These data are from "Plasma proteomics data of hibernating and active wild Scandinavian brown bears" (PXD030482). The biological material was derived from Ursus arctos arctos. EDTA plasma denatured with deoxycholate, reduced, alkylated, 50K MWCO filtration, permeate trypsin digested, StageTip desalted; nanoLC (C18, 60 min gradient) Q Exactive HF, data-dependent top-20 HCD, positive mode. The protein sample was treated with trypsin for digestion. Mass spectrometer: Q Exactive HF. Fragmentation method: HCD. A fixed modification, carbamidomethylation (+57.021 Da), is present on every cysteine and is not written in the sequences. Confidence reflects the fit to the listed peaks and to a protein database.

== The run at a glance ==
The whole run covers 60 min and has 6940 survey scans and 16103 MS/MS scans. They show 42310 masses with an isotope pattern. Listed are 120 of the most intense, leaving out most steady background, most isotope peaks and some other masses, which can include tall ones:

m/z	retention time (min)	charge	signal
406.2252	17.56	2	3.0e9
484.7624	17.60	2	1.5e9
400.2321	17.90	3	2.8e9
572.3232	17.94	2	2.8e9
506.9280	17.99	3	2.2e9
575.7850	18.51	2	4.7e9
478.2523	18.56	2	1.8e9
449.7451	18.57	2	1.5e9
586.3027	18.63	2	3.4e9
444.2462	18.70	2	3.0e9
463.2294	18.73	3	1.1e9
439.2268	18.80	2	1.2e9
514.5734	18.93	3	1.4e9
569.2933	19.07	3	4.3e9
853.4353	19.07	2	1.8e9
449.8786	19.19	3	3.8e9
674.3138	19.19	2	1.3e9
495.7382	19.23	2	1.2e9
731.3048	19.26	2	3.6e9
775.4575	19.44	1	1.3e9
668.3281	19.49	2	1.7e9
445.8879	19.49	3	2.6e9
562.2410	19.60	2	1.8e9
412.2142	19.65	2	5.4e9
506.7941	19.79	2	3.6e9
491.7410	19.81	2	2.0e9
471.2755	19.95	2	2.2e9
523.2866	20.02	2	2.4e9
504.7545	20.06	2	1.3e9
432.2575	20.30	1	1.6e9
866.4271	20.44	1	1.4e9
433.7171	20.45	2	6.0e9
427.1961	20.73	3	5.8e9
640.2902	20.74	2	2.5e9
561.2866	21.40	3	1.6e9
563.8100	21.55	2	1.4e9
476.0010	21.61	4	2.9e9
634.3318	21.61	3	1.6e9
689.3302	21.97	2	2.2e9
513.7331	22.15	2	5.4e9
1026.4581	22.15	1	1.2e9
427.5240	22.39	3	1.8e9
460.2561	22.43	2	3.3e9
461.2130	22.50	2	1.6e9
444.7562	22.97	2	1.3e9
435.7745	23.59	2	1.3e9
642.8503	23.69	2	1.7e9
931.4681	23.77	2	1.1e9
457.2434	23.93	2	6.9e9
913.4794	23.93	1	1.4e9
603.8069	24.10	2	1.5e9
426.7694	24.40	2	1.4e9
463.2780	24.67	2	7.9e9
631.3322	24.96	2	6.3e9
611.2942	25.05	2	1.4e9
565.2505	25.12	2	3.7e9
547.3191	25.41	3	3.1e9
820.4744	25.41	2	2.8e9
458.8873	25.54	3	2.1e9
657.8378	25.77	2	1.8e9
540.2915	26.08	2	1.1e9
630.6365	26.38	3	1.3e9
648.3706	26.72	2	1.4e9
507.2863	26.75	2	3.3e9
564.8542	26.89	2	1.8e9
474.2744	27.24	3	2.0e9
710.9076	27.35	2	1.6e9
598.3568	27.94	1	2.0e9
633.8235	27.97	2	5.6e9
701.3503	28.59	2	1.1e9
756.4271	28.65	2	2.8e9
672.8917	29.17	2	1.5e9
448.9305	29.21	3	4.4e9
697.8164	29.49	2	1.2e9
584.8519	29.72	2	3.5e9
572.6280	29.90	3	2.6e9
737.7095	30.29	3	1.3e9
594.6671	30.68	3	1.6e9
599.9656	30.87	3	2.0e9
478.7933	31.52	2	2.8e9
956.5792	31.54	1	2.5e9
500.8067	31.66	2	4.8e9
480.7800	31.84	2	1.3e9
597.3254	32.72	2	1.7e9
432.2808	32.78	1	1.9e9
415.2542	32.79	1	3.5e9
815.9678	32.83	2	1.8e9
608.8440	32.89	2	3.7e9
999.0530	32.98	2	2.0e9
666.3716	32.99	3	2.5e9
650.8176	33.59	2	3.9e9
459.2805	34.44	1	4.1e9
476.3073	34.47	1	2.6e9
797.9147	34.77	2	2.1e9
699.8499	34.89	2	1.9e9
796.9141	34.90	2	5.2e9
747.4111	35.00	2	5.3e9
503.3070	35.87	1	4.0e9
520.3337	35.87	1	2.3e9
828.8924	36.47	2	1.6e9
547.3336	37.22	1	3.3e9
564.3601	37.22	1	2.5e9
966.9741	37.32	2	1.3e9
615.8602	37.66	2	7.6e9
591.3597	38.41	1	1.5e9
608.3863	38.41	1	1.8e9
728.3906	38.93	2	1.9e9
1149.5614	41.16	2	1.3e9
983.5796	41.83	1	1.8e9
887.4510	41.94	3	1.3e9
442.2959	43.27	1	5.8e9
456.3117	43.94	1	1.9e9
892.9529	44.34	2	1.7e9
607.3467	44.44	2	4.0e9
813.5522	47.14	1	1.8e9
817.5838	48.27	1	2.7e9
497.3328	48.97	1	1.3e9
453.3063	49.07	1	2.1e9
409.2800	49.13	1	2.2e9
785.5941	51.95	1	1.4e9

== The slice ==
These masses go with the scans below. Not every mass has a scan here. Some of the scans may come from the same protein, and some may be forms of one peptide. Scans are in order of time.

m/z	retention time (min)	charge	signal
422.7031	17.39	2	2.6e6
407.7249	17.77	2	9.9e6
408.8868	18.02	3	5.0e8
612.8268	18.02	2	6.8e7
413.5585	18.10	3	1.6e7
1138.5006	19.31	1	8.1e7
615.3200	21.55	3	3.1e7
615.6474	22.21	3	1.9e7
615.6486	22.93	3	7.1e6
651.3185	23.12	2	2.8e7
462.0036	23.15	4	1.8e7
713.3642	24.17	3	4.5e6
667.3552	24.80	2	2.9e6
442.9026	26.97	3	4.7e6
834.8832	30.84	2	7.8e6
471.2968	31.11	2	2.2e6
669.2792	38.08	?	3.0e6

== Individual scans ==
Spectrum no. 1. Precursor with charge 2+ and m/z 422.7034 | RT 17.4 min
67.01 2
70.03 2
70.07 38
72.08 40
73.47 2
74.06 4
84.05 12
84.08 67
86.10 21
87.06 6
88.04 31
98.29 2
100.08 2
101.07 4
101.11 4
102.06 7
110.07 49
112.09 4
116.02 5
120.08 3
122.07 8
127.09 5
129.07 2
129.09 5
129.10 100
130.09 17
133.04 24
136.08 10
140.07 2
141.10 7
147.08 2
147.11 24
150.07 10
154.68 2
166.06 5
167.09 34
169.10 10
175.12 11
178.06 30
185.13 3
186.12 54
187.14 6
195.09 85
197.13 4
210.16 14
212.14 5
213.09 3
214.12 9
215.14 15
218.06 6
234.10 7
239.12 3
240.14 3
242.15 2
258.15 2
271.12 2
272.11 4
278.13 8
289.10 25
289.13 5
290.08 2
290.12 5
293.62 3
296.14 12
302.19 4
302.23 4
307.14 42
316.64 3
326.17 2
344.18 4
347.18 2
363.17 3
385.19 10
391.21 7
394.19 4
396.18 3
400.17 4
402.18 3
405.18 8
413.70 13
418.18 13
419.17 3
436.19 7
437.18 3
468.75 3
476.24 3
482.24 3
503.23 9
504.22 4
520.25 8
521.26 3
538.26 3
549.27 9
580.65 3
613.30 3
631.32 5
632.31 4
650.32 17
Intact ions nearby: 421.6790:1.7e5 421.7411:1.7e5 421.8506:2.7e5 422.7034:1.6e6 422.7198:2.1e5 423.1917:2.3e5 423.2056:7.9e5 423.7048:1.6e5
Peak annotations: 147.11 y1 +K; 307.14 y2 +C; 436.19 y3 +E; 549.27 y4 +L; 650.32 y5 +T; 394.19 y6++ +H; 195.09 b2 +GH; 296.14 b3 +T; 538.26 b5 +LE; 129.10 y1-H2O; 130.09 y1-NH3; 289.13 y2-H2O; 290.12 y2-NH3; 418.18 y3-H2O; 632.31 y5-H2O; 385.19 y6-H2O++; 278.13 b3-H2O; 391.21 b4-H2O; 520.25 b5-H2O; 167.09 a2; 413.70 prec-H2O++; 326.17 int. TLE-H2O; 344.18 int. TLE; 504.22 int. TLEC; 74.06 imm(T); 84.05 imm(E-H2O); 84.08 imm(K-NH3); 86.10 imm(L/I); 101.11 imm(K); 102.06 imm(E); 110.07 imm(H); 133.04 imm(C(cam))
Suggested sequence: GHTLECK
Match confidence: very high
Protein: Thiol proteinase inhibitor (KNG1, A0A384D9F9, Ursus maritimus)

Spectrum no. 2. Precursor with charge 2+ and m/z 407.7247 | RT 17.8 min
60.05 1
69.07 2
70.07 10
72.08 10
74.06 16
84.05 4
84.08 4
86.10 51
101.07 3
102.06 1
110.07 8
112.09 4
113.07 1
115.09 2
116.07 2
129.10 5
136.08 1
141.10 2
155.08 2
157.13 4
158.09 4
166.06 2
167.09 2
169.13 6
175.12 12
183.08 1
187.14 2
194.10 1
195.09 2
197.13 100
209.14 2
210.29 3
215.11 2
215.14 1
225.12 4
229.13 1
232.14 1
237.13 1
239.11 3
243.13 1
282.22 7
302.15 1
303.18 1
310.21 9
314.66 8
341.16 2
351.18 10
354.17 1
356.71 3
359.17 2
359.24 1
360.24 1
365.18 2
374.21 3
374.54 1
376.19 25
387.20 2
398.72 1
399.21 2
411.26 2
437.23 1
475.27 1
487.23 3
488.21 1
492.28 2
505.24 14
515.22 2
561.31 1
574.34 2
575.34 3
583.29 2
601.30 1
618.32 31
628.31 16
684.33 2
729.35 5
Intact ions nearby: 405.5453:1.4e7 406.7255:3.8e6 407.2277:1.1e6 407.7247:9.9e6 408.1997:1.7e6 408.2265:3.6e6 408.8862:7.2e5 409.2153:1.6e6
Peak annotations: 175.12 y1 +R; 618.32 y5; 84.05 b1 +[Delta:H(2)C(2)]-G; 197.13 b2 +L; 158.09 y1-NH3; 601.30 y5-NH3; 169.13 a2; 398.72 prec-H2O++; 399.21 prec-NH3++; 60.05 imm(S); 86.10 imm(L/I); 101.07 imm(Q); 112.09 imm(R-NH3)
Suggested sequence: [Delta:H(2)C(2)]-GLQDSIR
Match confidence: low
Protein: Desmoplakin (DSP, A0A452QGI5, Ursus americanus), if the peptide is right

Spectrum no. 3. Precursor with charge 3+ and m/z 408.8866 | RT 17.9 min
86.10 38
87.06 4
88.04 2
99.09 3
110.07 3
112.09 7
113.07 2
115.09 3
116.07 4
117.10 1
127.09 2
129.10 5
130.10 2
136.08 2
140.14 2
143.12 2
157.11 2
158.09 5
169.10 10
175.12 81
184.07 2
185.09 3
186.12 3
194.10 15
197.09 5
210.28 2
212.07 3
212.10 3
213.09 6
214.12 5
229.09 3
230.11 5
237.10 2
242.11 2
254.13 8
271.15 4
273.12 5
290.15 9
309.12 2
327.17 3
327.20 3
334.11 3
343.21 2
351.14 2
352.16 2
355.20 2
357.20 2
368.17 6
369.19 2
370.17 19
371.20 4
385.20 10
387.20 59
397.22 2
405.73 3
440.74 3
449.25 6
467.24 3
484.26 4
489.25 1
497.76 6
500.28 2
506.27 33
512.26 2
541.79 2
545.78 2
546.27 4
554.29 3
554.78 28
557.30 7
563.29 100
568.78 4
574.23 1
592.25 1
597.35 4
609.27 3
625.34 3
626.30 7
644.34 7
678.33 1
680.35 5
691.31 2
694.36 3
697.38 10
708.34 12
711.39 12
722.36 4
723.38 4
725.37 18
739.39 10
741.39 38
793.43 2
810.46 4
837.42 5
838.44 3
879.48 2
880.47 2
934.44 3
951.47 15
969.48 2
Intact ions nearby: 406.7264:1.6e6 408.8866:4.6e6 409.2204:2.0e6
Peak annotations: 175.12 y1 +R; 290.15 y2 +D; 387.20 y3 +P; 194.10 y3++; 500.28 y4 +I; 557.30 y5 +G; 644.34 y6 +S; 741.39 y7 +P; 371.20 y7++; 449.25 y8++ +R; 506.27 y9++ +N; 563.29 y10++ +N; 214.12 b2 +VN; 484.26 b4 +NR; 725.37 b7 +PSG; 157.11 y1-H2O; 158.09 y1-NH3; 273.12 y2-NH3; 369.19 y3-H2O; 370.17 y3-NH3; 723.38 y7-H2O; 879.48 y8-H2O; 880.47 y8-NH3; 440.74 y8-NH3++; 497.76 y9-NH3++; 554.29 y10-H2O++; 554.78 y10-NH3++; 197.09 b2-NH3; 467.24 b4-NH3; 708.34 b7-NH3; 186.12 a2; 697.38 a7; 185.09 int. PS; 213.09 int. PD; 229.09 int. NN; 242.11 int. PSG; 271.15 int. NR; 355.20 int. PSGI; 385.20 int. NNR; 86.10 imm(L/I); 87.06 imm(N); 88.04 imm(D); 112.09 imm(R-NH3)
Suggested sequence: VNNRPSGIPDR
Match confidence: very high
Protein: Ig-like domain-containing protein (A0A452QM74, Ursus americanus)

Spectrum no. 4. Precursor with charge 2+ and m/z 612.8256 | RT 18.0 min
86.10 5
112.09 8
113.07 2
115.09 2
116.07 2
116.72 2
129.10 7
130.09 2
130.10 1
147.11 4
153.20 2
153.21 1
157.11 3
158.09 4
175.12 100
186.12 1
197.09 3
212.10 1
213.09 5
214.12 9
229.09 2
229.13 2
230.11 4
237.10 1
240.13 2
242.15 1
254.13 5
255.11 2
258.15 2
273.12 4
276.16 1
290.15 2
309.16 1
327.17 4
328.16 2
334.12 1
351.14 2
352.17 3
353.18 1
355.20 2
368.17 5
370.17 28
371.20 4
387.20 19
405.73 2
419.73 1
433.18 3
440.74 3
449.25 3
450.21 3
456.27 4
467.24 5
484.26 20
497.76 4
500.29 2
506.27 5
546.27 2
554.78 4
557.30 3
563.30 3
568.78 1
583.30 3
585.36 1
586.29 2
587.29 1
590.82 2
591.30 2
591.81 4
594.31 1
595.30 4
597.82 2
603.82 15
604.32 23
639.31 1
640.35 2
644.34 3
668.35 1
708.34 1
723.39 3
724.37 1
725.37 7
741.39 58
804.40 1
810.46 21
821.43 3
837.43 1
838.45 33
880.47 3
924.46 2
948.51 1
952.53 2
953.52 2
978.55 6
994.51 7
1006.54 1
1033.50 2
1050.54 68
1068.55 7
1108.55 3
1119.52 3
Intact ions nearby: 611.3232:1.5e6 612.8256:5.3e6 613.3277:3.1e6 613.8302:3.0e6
The same neutral mass as scan 3, in a different charge state and at about the same time. Recurring here: that scan's y4, y5, y6, y7, y7++, y8++, y9++ and y10++.
Peak annotations: 175.12 y1 +R; 290.15 y2 +D; 387.20 y3 +P; 500.29 y4 +I; 557.30 y5 +G; 644.34 y6 +S; 741.39 y7 +P; 371.20 y7++; 449.25 y8++ +R; 506.27 y9++ +N; 563.30 y10++ +N; 214.12 b2 +VN; 328.16 b3 +N; 484.26 b4 +R; 668.35 b6 +PS; 725.37 b7 +G; 838.45 b8 +I; 419.73 b8++; 1050.54 b10 +PD; 157.11 y1-H2O; 158.09 y1-NH3; 273.12 y2-NH3; 370.17 y3-NH3; 723.39 y7-H2O; 724.37 y7-NH3; 880.47 y8-NH3; 440.74 y8-NH3++; 994.51 y9-NH3; 497.76 y9-NH3++; 1108.55 y10-NH3; 554.78 y10-NH3++; 197.09 b2-NH3; 467.24 b4-NH3; 708.34 b7-NH3; 821.43 b8-NH3; 1033.50 b10-NH3; 186.12 a2; 456.27 a4; 810.46 a8; 603.82 prec-H2O++; 604.32 prec-NH3++; 213.09 int. PD; 229.09 int. NN; 240.13 int. SGI-H2O; 258.15 int. SGI; 355.20 int. PSGI; 86.10 imm(L/I); 112.09 imm(R-NH3)
Suggested sequence: VNNRPSGIPDR
Match confidence: very high
Protein: Ig-like domain-containing protein (A0A452QM74, Ursus americanus)

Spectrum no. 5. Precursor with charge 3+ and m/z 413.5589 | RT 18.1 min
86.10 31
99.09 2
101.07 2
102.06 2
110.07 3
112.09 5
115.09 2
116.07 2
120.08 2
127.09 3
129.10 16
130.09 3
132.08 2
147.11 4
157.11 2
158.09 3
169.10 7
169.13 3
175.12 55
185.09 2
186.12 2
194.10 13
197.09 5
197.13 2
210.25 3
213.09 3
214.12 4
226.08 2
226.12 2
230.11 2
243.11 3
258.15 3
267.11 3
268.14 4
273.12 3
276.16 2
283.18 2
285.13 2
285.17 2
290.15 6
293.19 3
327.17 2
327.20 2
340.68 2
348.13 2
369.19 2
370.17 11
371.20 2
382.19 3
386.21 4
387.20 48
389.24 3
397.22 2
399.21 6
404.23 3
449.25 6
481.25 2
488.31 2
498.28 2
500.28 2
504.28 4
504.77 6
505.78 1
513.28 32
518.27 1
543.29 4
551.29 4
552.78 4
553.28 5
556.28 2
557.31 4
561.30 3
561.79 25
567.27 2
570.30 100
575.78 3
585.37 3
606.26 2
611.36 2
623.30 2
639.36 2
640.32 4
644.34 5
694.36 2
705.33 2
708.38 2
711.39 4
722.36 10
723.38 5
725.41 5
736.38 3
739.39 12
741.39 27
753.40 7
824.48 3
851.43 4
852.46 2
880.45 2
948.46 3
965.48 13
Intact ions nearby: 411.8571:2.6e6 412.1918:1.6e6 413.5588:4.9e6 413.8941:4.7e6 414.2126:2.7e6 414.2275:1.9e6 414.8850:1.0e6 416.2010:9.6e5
Relative to scan 3, this peptide measures about 14.02 Da heavier. Recurring here: scan 3's y2, y3, y3++, y4, y5, y6, y7 and y7++. Moved by the same mass, divided by the ion's charge: that scan's b4 to 498.28, b7 to 739.39, y9++ to 513.28, y10++ to 570.30.
Peak annotations: 175.12 y1 +R; 290.15 y2 +D; 387.20 y3 +P; 194.10 y3++; 500.28 y4 +I; 557.31 y5 +G; 644.34 y6 +S; 741.39 y7 +P; 371.20 y7++; 513.28 y9++ +NR[Methyl]; 570.30 y10++ +N; 214.12 b2 +VN; 498.28 b4 +NR[Methyl]; 739.39 b7 +PSG; 157.11 y1-H2O; 158.09 y1-NH3; 273.12 y2-NH3; 369.19 y3-H2O; 370.17 y3-NH3; 723.38 y7-H2O; 504.28 y9-H2O++; 504.77 y9-NH3++; 561.30 y10-H2O++; 561.79 y10-NH3++; 197.09 b2-NH3; 481.25 b4-NH3; 722.36 b7-NH3; 186.12 a2; 711.39 a7; 185.09 int. PS; 213.09 int. PD; 258.15 int. SGI; 285.17 int. NR[Methyl]; 399.21 int. NNR[Methyl]; 86.10 imm(L/I); 112.09 imm(R-NH3)
Suggested sequence: VNNR[Methyl]PSGIPDR
Match confidence: moderate
Protein: Ig-like domain-containing protein (A0A452QM74, Ursus americanus), if the peptide is right

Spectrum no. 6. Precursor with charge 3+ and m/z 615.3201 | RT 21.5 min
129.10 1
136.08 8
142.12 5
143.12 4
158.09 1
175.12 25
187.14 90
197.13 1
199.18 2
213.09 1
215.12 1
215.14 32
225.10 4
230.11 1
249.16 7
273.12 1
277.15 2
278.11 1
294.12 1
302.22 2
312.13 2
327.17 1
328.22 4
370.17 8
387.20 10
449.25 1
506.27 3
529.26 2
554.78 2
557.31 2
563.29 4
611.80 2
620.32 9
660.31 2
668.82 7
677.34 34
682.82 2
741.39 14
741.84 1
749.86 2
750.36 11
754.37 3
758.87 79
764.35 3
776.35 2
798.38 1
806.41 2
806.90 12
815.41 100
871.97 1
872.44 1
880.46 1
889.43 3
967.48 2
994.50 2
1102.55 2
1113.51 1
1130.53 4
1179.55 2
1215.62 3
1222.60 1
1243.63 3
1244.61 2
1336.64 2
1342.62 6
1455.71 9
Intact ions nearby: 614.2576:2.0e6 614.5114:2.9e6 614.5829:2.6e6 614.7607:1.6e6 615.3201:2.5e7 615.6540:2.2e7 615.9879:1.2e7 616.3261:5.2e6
Peak annotations: 175.12 y1 +R; 387.20 y3 +PD; 557.31 y5 +GI; 741.39 y7 +PS; 449.25 y8++ +R; 506.27 y9++ +N; 563.29 y10++ +N; 620.32 y11++ +N; 677.34 y12++ +N; 758.87 y13++ +Y; 815.41 y14++ +I; 215.14 b2 +TI; 328.22 b3 +I; 158.09 y1-NH3; 273.12 y2-NH3; 370.17 y3-NH3; 880.46 y8-NH3; 994.50 y9-NH3; 554.78 y10-NH3++; 1222.60 y11-NH3; 611.80 y11-NH3++; 1336.64 y12-NH3; 668.82 y12-NH3++; 749.86 y13-H2O++; 750.36 y13-NH3++; 806.41 y14-H2O++; 806.90 y14-NH3++; 197.13 b2-H2O; 187.14 a2; 213.09 int. PD; 249.16 int. IY-CO; 277.15 int. IY; 278.11 int. YN; 136.08 imm(Y)
Suggested sequence: TIIYNNNNRPSGIPDR
Match confidence: very high
Protein: Ig-like domain-containing protein (A0A452QAA2, Ursus americanus)

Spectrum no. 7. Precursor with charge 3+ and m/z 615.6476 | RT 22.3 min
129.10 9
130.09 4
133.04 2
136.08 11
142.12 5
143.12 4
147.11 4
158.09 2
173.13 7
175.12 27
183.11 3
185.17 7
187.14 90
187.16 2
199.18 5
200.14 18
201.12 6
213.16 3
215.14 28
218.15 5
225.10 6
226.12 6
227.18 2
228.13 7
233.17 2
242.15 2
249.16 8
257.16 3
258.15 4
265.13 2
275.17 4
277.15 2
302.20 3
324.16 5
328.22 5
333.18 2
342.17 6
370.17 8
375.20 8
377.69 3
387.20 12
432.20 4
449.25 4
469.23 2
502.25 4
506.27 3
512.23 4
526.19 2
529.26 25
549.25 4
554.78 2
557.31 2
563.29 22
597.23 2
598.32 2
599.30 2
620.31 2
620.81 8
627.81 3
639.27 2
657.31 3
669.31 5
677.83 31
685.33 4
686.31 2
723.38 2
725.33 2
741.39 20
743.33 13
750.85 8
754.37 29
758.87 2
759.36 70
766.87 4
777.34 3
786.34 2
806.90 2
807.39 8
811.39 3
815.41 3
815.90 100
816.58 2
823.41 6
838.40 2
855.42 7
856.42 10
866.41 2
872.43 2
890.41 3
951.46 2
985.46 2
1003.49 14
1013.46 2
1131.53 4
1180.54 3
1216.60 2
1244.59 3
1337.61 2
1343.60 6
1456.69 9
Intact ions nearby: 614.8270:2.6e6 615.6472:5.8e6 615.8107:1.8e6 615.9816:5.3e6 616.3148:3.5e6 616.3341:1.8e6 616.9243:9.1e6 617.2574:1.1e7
Compared with scan 6, the neutral mass is about 0.98 Da heavier. The peaks in common include that scan's b3, y1, y3, y5, y7, y8++, y9++ and y10++. Moved by the same mass, divided by the ion's charge: that scan's y11++ to 620.81, y12++ to 677.83, y13++ to 759.36, y14++ to 815.90.
Peak annotations: 175.12 y1 +R; 387.20 y3 +PD; 557.31 y5 +GI; 741.39 y7 +PS; 449.25 y8++ +R; 506.27 y9++ +N; 563.29 y10++ +N; 620.81 y11++ +N[Deamidated]; 677.83 y12++ +N; 759.36 y13++ +Y; 815.90 y14++ +I; 215.14 b2 +TI; 328.22 b3 +I; 158.09 y1-NH3; 370.17 y3-NH3; 723.38 y7-H2O; 554.78 y10-NH3++; 1337.61 y12-NH3; 669.31 y12-NH3++; 750.85 y13-NH3++; 806.90 y14-H2O++; 807.39 y14-NH3++; 187.14 a2; 199.18 int. II-CO; 227.18 int. II; 249.16 int. IY-CO; 258.15 int. SGI; 277.15 int. IY; 136.08 imm(Y)
Suggested sequence: TIIYNN[Deamidated]NNRPSGIPDR
Match confidence: moderate
Next best: TIIYN[Deamidated]NNNRPSGIPDR, very low
The doubt is over which residue is modified.
Protein: Ig-like domain-containing protein (A0A452QAA2, Ursus americanus)

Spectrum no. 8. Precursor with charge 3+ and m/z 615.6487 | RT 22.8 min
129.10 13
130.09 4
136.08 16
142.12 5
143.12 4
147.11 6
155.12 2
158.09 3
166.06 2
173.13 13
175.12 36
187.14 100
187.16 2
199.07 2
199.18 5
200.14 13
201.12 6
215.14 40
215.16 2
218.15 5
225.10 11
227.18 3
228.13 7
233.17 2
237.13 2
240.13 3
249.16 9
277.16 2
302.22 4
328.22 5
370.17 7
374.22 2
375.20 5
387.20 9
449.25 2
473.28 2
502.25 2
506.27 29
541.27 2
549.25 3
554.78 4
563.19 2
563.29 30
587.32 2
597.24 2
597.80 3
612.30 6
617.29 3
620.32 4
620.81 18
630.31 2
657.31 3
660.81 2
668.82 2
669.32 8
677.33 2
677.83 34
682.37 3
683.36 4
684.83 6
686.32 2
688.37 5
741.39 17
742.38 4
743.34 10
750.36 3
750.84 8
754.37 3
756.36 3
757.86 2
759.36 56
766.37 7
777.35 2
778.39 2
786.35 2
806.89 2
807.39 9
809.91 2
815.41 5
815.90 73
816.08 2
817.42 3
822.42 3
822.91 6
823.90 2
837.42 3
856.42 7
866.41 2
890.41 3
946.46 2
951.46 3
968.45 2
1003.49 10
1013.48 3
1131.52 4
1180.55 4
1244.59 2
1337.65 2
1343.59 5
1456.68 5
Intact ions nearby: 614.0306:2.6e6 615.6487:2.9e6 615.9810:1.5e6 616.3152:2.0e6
Against scan 6, this peptide measures about 0.99 Da heavier. The peaks in common include scan 6's b2, b3, y1, y3, y7, y8++, y9++ and y10++. Shifted by that mass, divided by the ion's charge: that scan's y11++ to 620.81, y12++ to 677.83, y13++ to 759.36, y14++ to 815.90.
Peak annotations: 175.12 y1 +R; 387.20 y3 +PD; 741.39 y7; 449.25 y8++ +R; 506.27 y9++ +N; 563.29 y10++ +N; 620.81 y11++ +N[Deamidated]; 677.83 y12++ +N; 759.36 y13++ +Y; 815.90 y14++ +I; 215.14 b2 +TI; 328.22 b3 +I; 158.09 y1-NH3; 370.17 y3-NH3; 554.78 y10-NH3++; 612.30 y11-NH3++; 668.82 y12-H2O++; 669.32 y12-NH3++; 750.36 y13-H2O++; 750.84 y13-NH3++; 806.89 y14-H2O++; 807.39 y14-NH3++; 587.32 b5-H2O; 187.14 a2; 199.18 int. II-CO; 227.18 int. II; 249.16 int. IY-CO; 277.16 int. IY; 136.08 imm(Y)
Suggested sequence: TIIYNN[Deamidated]NNRPSGIPDR
Match confidence: moderate
Next best: TIIYN[Deamidated]NNNRPSGIPDR, very low
The doubt is over which residue is modified.
Protein: Ig-like domain-containing protein (A0A452QAA2, Ursus americanus)

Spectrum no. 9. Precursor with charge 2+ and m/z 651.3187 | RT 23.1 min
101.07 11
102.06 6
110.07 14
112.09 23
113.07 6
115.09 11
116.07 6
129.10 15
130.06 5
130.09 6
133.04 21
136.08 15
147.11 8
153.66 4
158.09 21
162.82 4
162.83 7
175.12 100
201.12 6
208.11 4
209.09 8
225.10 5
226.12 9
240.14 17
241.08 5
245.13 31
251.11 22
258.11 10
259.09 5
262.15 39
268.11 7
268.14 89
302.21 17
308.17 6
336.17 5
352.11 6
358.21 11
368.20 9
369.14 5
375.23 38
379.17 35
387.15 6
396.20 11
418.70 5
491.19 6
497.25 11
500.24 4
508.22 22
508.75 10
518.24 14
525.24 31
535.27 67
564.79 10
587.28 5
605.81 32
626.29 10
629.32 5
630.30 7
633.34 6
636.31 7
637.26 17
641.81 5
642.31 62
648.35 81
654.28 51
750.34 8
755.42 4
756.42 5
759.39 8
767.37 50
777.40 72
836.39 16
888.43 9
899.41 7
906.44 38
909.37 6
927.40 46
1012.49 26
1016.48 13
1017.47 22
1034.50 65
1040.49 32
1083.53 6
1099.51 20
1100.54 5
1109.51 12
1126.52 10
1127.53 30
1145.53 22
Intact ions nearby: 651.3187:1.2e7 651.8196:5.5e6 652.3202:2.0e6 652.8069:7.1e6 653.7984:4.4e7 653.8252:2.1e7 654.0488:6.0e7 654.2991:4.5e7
Peak annotations: 175.12 y1 +R; 262.15 y2 +S; 375.23 y3 +L; 535.27 y4 +C; 648.35 y5 +L; 777.40 y6 +E; 906.44 y7 +E; 1034.50 y8 +Q; 268.14 b2 +[Gln->pyro-Glu]-QR; 396.20 b3 +Q; 525.24 b4 +E; 654.28 b5 +E; 767.37 b6 +L; 927.40 b7 +C; 1040.49 b8 +L; 1127.53 b9 +S; 158.09 y1-NH3; 245.13 y2-NH3; 358.21 y3-NH3; 518.24 y4-NH3; 759.39 y6-H2O; 888.43 y7-H2O; 1016.48 y8-H2O; 1017.47 y8-NH3; 508.75 y8-H2O++; 587.28 y9-NH3++; 251.11 b2-NH3; 379.17 b3-NH3; 508.22 b4-NH3; 637.26 b5-NH3; 750.34 b6-NH3; 1109.51 b9-H2O; 240.14 a2; 368.20 a3; 497.25 a4; 626.29 a5; 899.41 a7; 1012.49 a8; 642.31 prec-H2O++; 201.12 int. LS; 241.08 int. EE-H2O; 258.11 int. QE; 259.09 int. EE; 369.14 int. QEE-H2O; 387.15 int. QEE; 500.24 int. QEEL; 101.07 imm(Q); 102.06 imm(E); 112.09 imm(R-NH3); 133.04 imm(C(cam))
Suggested sequence: [Gln->pyro-Glu]-QRQEELCLSR
Match confidence: very high
Protein: Retinol-binding protein (RBP4, A0A8M1FFM9, Ursus maritimus)

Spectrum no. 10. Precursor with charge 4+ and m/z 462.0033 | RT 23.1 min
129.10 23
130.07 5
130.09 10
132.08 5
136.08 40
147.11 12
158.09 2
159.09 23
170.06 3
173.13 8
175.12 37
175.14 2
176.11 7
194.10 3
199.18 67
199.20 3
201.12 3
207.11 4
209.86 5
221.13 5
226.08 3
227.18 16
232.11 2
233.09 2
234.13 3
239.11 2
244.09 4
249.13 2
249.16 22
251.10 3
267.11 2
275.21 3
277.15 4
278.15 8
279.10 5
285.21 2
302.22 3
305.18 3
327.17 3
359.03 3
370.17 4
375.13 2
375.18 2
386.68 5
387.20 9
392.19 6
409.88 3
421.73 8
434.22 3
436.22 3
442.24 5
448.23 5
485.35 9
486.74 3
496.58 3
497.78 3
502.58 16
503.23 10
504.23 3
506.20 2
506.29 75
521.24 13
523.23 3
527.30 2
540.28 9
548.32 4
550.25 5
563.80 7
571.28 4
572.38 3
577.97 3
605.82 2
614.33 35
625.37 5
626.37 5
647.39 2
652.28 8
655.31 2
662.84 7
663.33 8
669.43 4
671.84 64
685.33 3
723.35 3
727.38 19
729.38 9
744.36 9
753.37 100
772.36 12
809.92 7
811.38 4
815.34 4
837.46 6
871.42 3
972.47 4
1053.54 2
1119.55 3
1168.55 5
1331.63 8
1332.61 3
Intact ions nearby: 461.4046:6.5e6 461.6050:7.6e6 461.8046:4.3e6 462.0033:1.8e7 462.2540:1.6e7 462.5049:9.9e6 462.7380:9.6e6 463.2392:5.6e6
Peak annotations: 175.12 y1 +R; 387.20 y3 +PD; 194.10 y3++; 727.38 y7; 442.24 y8++ +R; 506.29 y9++ +K; 563.80 y10++ +D; 614.33 y11++ +T; 409.88 y11+++; 671.84 y12++ +D; 448.23 y12+++; 753.37 y13++ +Y; 502.58 y13+++; 809.92 y14++ +I; 540.28 y14+++; 577.97 y15+++ +L; 227.18 b2 +LL; 158.09 y1-NH3; 370.17 y3-NH3; 497.78 y9-NH3++; 605.82 y11-NH3++; 662.84 y12-H2O++; 663.33 y12-NH3++; 744.36 y13-H2O++; 199.18 a2; 249.16 int. IY-CO; 251.10 int. YD-CO; 277.15 int. IY; 279.10 int. YD; 285.21 int. KR; 136.08 imm(Y)
Suggested sequence: LLIYDTDKRPSGVPDR
Match confidence: moderate

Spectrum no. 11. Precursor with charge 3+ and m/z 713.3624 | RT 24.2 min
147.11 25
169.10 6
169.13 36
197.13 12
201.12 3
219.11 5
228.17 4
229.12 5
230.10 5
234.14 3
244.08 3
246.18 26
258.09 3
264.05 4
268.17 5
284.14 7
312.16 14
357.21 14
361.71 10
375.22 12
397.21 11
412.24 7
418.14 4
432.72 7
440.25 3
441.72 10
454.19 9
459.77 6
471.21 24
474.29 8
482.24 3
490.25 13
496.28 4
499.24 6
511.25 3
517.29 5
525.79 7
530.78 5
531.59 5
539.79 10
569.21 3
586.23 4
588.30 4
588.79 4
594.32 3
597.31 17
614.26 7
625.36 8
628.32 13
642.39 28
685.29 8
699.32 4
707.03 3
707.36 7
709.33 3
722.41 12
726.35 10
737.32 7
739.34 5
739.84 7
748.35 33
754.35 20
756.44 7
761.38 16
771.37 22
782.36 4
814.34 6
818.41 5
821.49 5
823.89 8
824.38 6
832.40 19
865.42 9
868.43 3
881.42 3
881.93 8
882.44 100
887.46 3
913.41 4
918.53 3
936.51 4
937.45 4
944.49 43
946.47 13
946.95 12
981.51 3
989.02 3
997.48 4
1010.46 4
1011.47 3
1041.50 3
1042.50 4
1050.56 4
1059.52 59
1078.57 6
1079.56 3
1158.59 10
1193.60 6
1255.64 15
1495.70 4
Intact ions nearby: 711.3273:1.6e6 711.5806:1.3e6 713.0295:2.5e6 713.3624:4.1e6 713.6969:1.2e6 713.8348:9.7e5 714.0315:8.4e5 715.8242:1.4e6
Peak annotations: 147.11 y1 +K; 246.18 y2 +V; 375.22 y3 +E; 474.29 y4 +V; 642.39 y6 +PA; 887.46 y8 +MN; 944.49 y9 +G; 1059.52 y10 +N[Deamidated]; 1158.59 y11 +V; 1255.64 y12 +P; 628.32 y12++; 989.02 y18++; 258.09 b2 +CP; 471.21 b4 +GR; 754.35 b6 +PW; 882.44 b7 +K; 441.72 b7++; 490.25 b8++ +P; 1078.57 b9 +V; 539.79 b9++; 1193.60 b10 +N[Deamidated]; 597.31 b10++; 1495.70 b13 +GMN; 748.35 b13++; 832.40 b15++ +PA; 881.93 b16++ +V; 228.17 y2-H2O; 357.21 y3-H2O; 1041.50 y10-H2O; 1042.50 y10-NH3; 454.19 b4-NH3; 737.32 b6-NH3; 865.42 b7-NH3; 432.72 b7-H2O++; 530.78 b9-H2O++; 588.30 b10-H2O++; 588.79 b10-NH3++; 739.34 b13-H2O++; 739.84 b13-NH3++; 823.89 b15-NH3++; 937.45 b17-H2O++; 230.10 a2; 726.35 a6; 707.03 prec-H2O+++; 707.36 prec-NH3+++; 169.10 int. PA; 169.13 int. PV-CO; 197.13 int. PV; 201.12 int. VE-CO; 229.12 int. VE; 268.17 int. PAV; 284.14 int. PW; 312.16 int. PVN[Deamidated]; 397.21 int. PAVE; 412.24 int. PWK; 418.14 int. N[Deamidated]GMN; 496.28 int. PAVEV; 594.32 int. PGRPW; 614.26 int. PVN[Deamidated]GMN; 722.41 int. PGRPWK
Suggested sequence: CPGRPWKPVN[Deamidated]GMNPAVEVK with an M+1 precursor
Match confidence: high
Protein: Thiol proteinase inhibitor (KNG1, A0A384D9F9, Ursus maritimus)

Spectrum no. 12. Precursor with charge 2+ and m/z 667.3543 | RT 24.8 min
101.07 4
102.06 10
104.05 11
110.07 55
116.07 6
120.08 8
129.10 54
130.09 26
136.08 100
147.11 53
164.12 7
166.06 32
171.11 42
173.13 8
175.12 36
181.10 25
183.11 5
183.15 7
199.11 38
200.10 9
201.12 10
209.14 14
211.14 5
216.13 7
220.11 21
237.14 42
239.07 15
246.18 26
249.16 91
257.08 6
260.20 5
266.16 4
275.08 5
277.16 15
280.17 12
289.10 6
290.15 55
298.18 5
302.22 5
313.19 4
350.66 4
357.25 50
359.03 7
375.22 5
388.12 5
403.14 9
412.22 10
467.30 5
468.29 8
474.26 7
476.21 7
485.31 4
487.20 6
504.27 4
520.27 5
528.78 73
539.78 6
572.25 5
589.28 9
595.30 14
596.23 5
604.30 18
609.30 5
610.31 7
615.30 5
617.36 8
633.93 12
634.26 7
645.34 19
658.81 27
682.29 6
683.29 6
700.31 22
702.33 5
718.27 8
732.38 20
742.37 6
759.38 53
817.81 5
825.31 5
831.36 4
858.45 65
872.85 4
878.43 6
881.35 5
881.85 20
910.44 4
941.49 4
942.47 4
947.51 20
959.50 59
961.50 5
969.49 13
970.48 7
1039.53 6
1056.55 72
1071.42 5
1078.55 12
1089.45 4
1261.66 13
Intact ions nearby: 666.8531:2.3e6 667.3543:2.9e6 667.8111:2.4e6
Peak annotations: 147.11 y1 +K; 260.20 y2 +L; 357.25 y3 +P; 485.31 y4 +Q; 645.34 y5 +C; 759.38 y6 +N; 858.45 y7 +V; 959.50 y8 +T; 1056.55 y9 +P; 528.78 y9++; 610.31 y10++ +Y; 277.16 b2 +IY; 129.10 y1-H2O; 130.09 y1-NH3; 467.30 y4-H2O; 468.29 y4-NH3; 941.49 y8-H2O; 942.47 y8-NH3; 1039.53 y9-NH3; 520.27 y9-NH3++; 249.16 a2; 171.11 int. PT-CO; 173.13 int. TV-CO; 181.10 int. PT-H2O; 183.11 int. TV-H2O; 183.15 int. PL-CO; 199.11 int. PT; 201.12 int. TV; 211.14 int. PL; 275.08 int. NC; 280.17 int. PTV-H2O; 289.10 int. CQ; 298.18 int. PTV; 403.14 int. NCQ; 412.22 int. PTVN; 572.25 int. PTVNC; 700.31 int. PTVNCQ; 101.07 imm(Q); 136.08 imm(Y)
Suggested sequence: IYPTVNCQPLK with an M+1 precursor
Match confidence: very high
Protein: Thiol proteinase inhibitor (KNG1, A0A384D9F9, Ursus maritimus)

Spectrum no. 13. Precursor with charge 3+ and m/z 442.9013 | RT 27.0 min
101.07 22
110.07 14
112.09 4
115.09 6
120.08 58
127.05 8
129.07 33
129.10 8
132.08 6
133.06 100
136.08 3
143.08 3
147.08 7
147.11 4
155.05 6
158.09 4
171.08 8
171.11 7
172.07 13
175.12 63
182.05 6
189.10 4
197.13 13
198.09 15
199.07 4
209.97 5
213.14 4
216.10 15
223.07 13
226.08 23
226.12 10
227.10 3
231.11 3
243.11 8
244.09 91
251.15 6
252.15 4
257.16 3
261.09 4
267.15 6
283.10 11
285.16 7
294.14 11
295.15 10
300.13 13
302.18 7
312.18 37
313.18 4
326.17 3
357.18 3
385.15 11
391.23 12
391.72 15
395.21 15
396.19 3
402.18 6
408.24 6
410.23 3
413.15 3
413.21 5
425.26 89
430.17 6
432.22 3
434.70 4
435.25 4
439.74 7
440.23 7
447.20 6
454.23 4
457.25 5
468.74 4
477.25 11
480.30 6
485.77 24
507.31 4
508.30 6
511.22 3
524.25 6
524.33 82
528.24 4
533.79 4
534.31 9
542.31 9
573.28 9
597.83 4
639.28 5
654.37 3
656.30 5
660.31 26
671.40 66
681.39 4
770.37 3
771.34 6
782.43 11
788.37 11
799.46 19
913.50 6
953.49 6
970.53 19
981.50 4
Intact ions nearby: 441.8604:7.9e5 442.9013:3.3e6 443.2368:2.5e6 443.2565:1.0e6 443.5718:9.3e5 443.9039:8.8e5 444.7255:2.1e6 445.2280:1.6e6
Peak annotations: 175.12 y1 +R; 312.18 y2 +H; 425.26 y3 +L; 213.14 y3++; 524.33 y4 +V; 671.40 y5 +F; 799.46 y6 +Q; 913.50 y7 +N; 457.25 y7++; 970.53 y8 +G; 485.77 y8++; 542.31 y9++ +I; 244.09 b2 +N[Deamidated]Q; 357.18 b3 +I; 528.24 b5 +GN; 656.30 b6 +Q; 158.09 y1-NH3; 295.15 y2-NH3; 408.24 y3-NH3; 507.31 y4-NH3; 654.37 y5-NH3; 782.43 y6-NH3; 391.72 y6-NH3++; 953.49 y8-NH3; 477.25 y8-NH3++; 533.79 y9-NH3++; 597.83 y10-NH3++; 226.08 b2-H2O; 396.19 b4-H2O; 511.22 b5-NH3; 639.28 b6-NH3; 216.10 a2; 171.11 int. IG; 172.07 int. GN; 243.11 int. NQ; 251.15 int. LH; 285.16 int. IGN; 300.13 int. GNQ; 413.21 int. QIGN; 447.20 int. GNQF; 101.07 imm(Q); 110.07 imm(H); 112.09 imm(R-NH3); 120.08 imm(F)
Suggested sequence: N[Deamidated]QIGNQFVLHR
Match confidence: high
Next best: NQ[Deamidated]IGNQFVLHR, very low
The doubt is over which residue is modified.
Protein: Thiol proteinase inhibitor (KNG1, A0A384D9F9, Ursus maritimus)

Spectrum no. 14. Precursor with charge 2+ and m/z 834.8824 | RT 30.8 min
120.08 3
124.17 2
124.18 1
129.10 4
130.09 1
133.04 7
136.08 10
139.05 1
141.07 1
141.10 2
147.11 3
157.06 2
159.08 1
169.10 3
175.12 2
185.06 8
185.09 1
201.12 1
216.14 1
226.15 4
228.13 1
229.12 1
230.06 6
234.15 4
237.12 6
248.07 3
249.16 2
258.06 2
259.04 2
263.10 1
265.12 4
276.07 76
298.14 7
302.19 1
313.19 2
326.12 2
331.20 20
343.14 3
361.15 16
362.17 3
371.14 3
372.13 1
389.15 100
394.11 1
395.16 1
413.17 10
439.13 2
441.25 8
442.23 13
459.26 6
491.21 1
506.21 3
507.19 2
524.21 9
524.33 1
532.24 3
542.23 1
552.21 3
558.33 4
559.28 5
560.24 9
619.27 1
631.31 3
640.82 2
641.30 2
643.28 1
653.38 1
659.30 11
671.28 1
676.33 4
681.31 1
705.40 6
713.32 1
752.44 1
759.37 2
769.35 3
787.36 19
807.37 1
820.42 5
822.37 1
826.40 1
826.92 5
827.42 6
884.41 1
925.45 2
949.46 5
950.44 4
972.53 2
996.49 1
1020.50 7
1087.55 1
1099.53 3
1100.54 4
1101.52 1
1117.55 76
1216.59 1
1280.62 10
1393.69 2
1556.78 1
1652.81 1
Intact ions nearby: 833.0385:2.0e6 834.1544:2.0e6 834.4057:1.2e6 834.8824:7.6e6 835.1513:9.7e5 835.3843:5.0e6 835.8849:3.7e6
Peak annotations: 147.11 y1 +K; 234.15 y2 +S; 331.20 y3 +P; 459.26 y4 +Q; 558.33 y5 +V; 705.40 y6 +F; 820.42 y7 +D; 949.46 y8 +E; 1020.50 y9 +A; 1117.55 y10 +P; 559.28 y10++; 1280.62 y11 +Y; 640.82 y11++; 1393.69 y12 +L; 276.07 b2 +CD; 389.15 b3 +L; 552.21 b4 +Y; 129.10 y1-H2O; 130.09 y1-NH3; 216.14 y2-H2O; 313.19 y3-H2O; 441.25 y4-H2O; 442.23 y4-NH3; 1099.53 y10-H2O; 1100.54 y10-NH3; 258.06 b2-H2O; 371.14 b3-H2O; 133.04 a1; 248.07 a2; 361.15 a3; 524.21 a4; 141.10 int. PA-CO; 169.10 int. PA; 185.09 int. PS; 201.12 int. DL-CO; 228.13 int. VQ; 229.12 int. DL; 263.10 int. DF; 298.14 int. PAE; 413.17 int. PAED; 491.21 int. EDFV; 560.24 int. PAEDF; 659.30 int. PAEDFV; 120.08 imm(F); 136.08 imm(Y)
Suggested sequence: CDLYPAEDFVQPSK
Match confidence: very high
Protein: Thiol proteinase inhibitor (KNG1, A0A384D9F9, Ursus maritimus)

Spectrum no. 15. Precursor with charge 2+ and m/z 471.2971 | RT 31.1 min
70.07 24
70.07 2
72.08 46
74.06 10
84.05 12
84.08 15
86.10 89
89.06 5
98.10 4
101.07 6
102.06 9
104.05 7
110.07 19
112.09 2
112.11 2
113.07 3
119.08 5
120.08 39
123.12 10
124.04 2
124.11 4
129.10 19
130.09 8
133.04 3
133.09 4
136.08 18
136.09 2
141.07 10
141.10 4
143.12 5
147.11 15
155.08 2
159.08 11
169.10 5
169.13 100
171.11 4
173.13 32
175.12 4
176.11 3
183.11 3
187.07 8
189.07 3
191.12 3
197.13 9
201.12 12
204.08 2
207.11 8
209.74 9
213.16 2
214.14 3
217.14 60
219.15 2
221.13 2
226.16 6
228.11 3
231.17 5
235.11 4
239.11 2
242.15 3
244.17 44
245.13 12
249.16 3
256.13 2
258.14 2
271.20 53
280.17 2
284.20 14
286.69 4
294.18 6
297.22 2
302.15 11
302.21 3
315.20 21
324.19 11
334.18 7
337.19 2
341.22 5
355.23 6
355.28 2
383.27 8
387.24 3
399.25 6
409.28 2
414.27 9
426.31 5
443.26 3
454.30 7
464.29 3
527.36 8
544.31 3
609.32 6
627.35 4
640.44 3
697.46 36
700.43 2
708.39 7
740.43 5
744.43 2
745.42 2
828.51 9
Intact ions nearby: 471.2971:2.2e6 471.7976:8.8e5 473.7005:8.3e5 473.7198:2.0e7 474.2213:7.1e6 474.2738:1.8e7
Peak annotations: 147.11 y1 +K; 244.17 y2 +P; 315.20 y3 +A; 414.27 y4 +V; 527.36 y5 +L; 640.44 y6 +L; 697.46 y7 +G; 828.51 y8 +M; 245.13 b2 +LM; 302.15 b3 +G; 129.10 y1-H2O; 130.09 y1-NH3; 226.16 y2-H2O; 217.14 a2; 284.20 int. GLL; 383.27 int. GLLV; 70.07 imm(P); 72.08 imm(V); 84.08 imm(K-NH3); 86.10 imm(L/I); 104.05 imm(M)
Suggested sequence: LMGLLVAPK
Match confidence: very high
Protein: Proline-rich acidic protein 1 isoform X1 (PRAP1, A0A384BP22, Ursus maritimus)

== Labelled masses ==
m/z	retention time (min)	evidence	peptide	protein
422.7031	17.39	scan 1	GHTLECK	KNG1
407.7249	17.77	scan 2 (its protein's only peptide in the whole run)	[Delta:H(2)C(2)]-GLQDSIR (uncertain)	DSP, if the peptide is right (rests on one peptide)
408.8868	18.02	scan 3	VNNRPSGIPDR	Ig-like domain-containing protein (A0A452QM74)
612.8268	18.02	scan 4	VNNRPSGIPDR	Ig-like domain-containing protein (A0A452QM74)
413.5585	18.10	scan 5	VNNR[Methyl]PSGIPDR (uncertain)	Ig-like domain-containing protein (A0A452QM74), if the peptide is right
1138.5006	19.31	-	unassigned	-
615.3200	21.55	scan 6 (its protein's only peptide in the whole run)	TIIYNNNNRPSGIPDR	Ig-like domain-containing protein (A0A452QAA2) (rests on one peptide)
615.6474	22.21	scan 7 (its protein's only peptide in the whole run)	TIIYNN[Deamidated]NNRPSGIPDR (site uncertain)	Ig-like domain-containing protein (A0A452QAA2) (rests on one peptide)
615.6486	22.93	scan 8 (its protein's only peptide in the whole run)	TIIYNN[Deamidated]NNRPSGIPDR (site uncertain)	Ig-like domain-containing protein (A0A452QAA2) (rests on one peptide)
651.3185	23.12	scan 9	[Gln->pyro-Glu]-QRQEELCLSR	RBP4
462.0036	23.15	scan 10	LLIYDTDKRPSGVPDR (uncertain)	-
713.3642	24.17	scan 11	CPGRPWKPVN[Deamidated]GMNPAVEVK with an M+1 precursor	KNG1
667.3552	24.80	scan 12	IYPTVNCQPLK with an M+1 precursor	KNG1
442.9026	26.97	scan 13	N[Deamidated]QIGNQFVLHR (site uncertain)	KNG1
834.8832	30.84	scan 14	CDLYPAEDFVQPSK	KNG1
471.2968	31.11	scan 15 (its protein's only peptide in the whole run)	LMGLLVAPK	PRAP1 (rests on one peptide)
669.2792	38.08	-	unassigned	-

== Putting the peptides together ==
- Scans 1, 11, 12, 13 and 14: 5 peptides of Thiol proteinase inhibitor (KNG1, A0A384D9F9, Ursus maritimus). These scans cover residues 47-57, 247-260, 344-350, 362-372 and 601-619 of its 631 residues.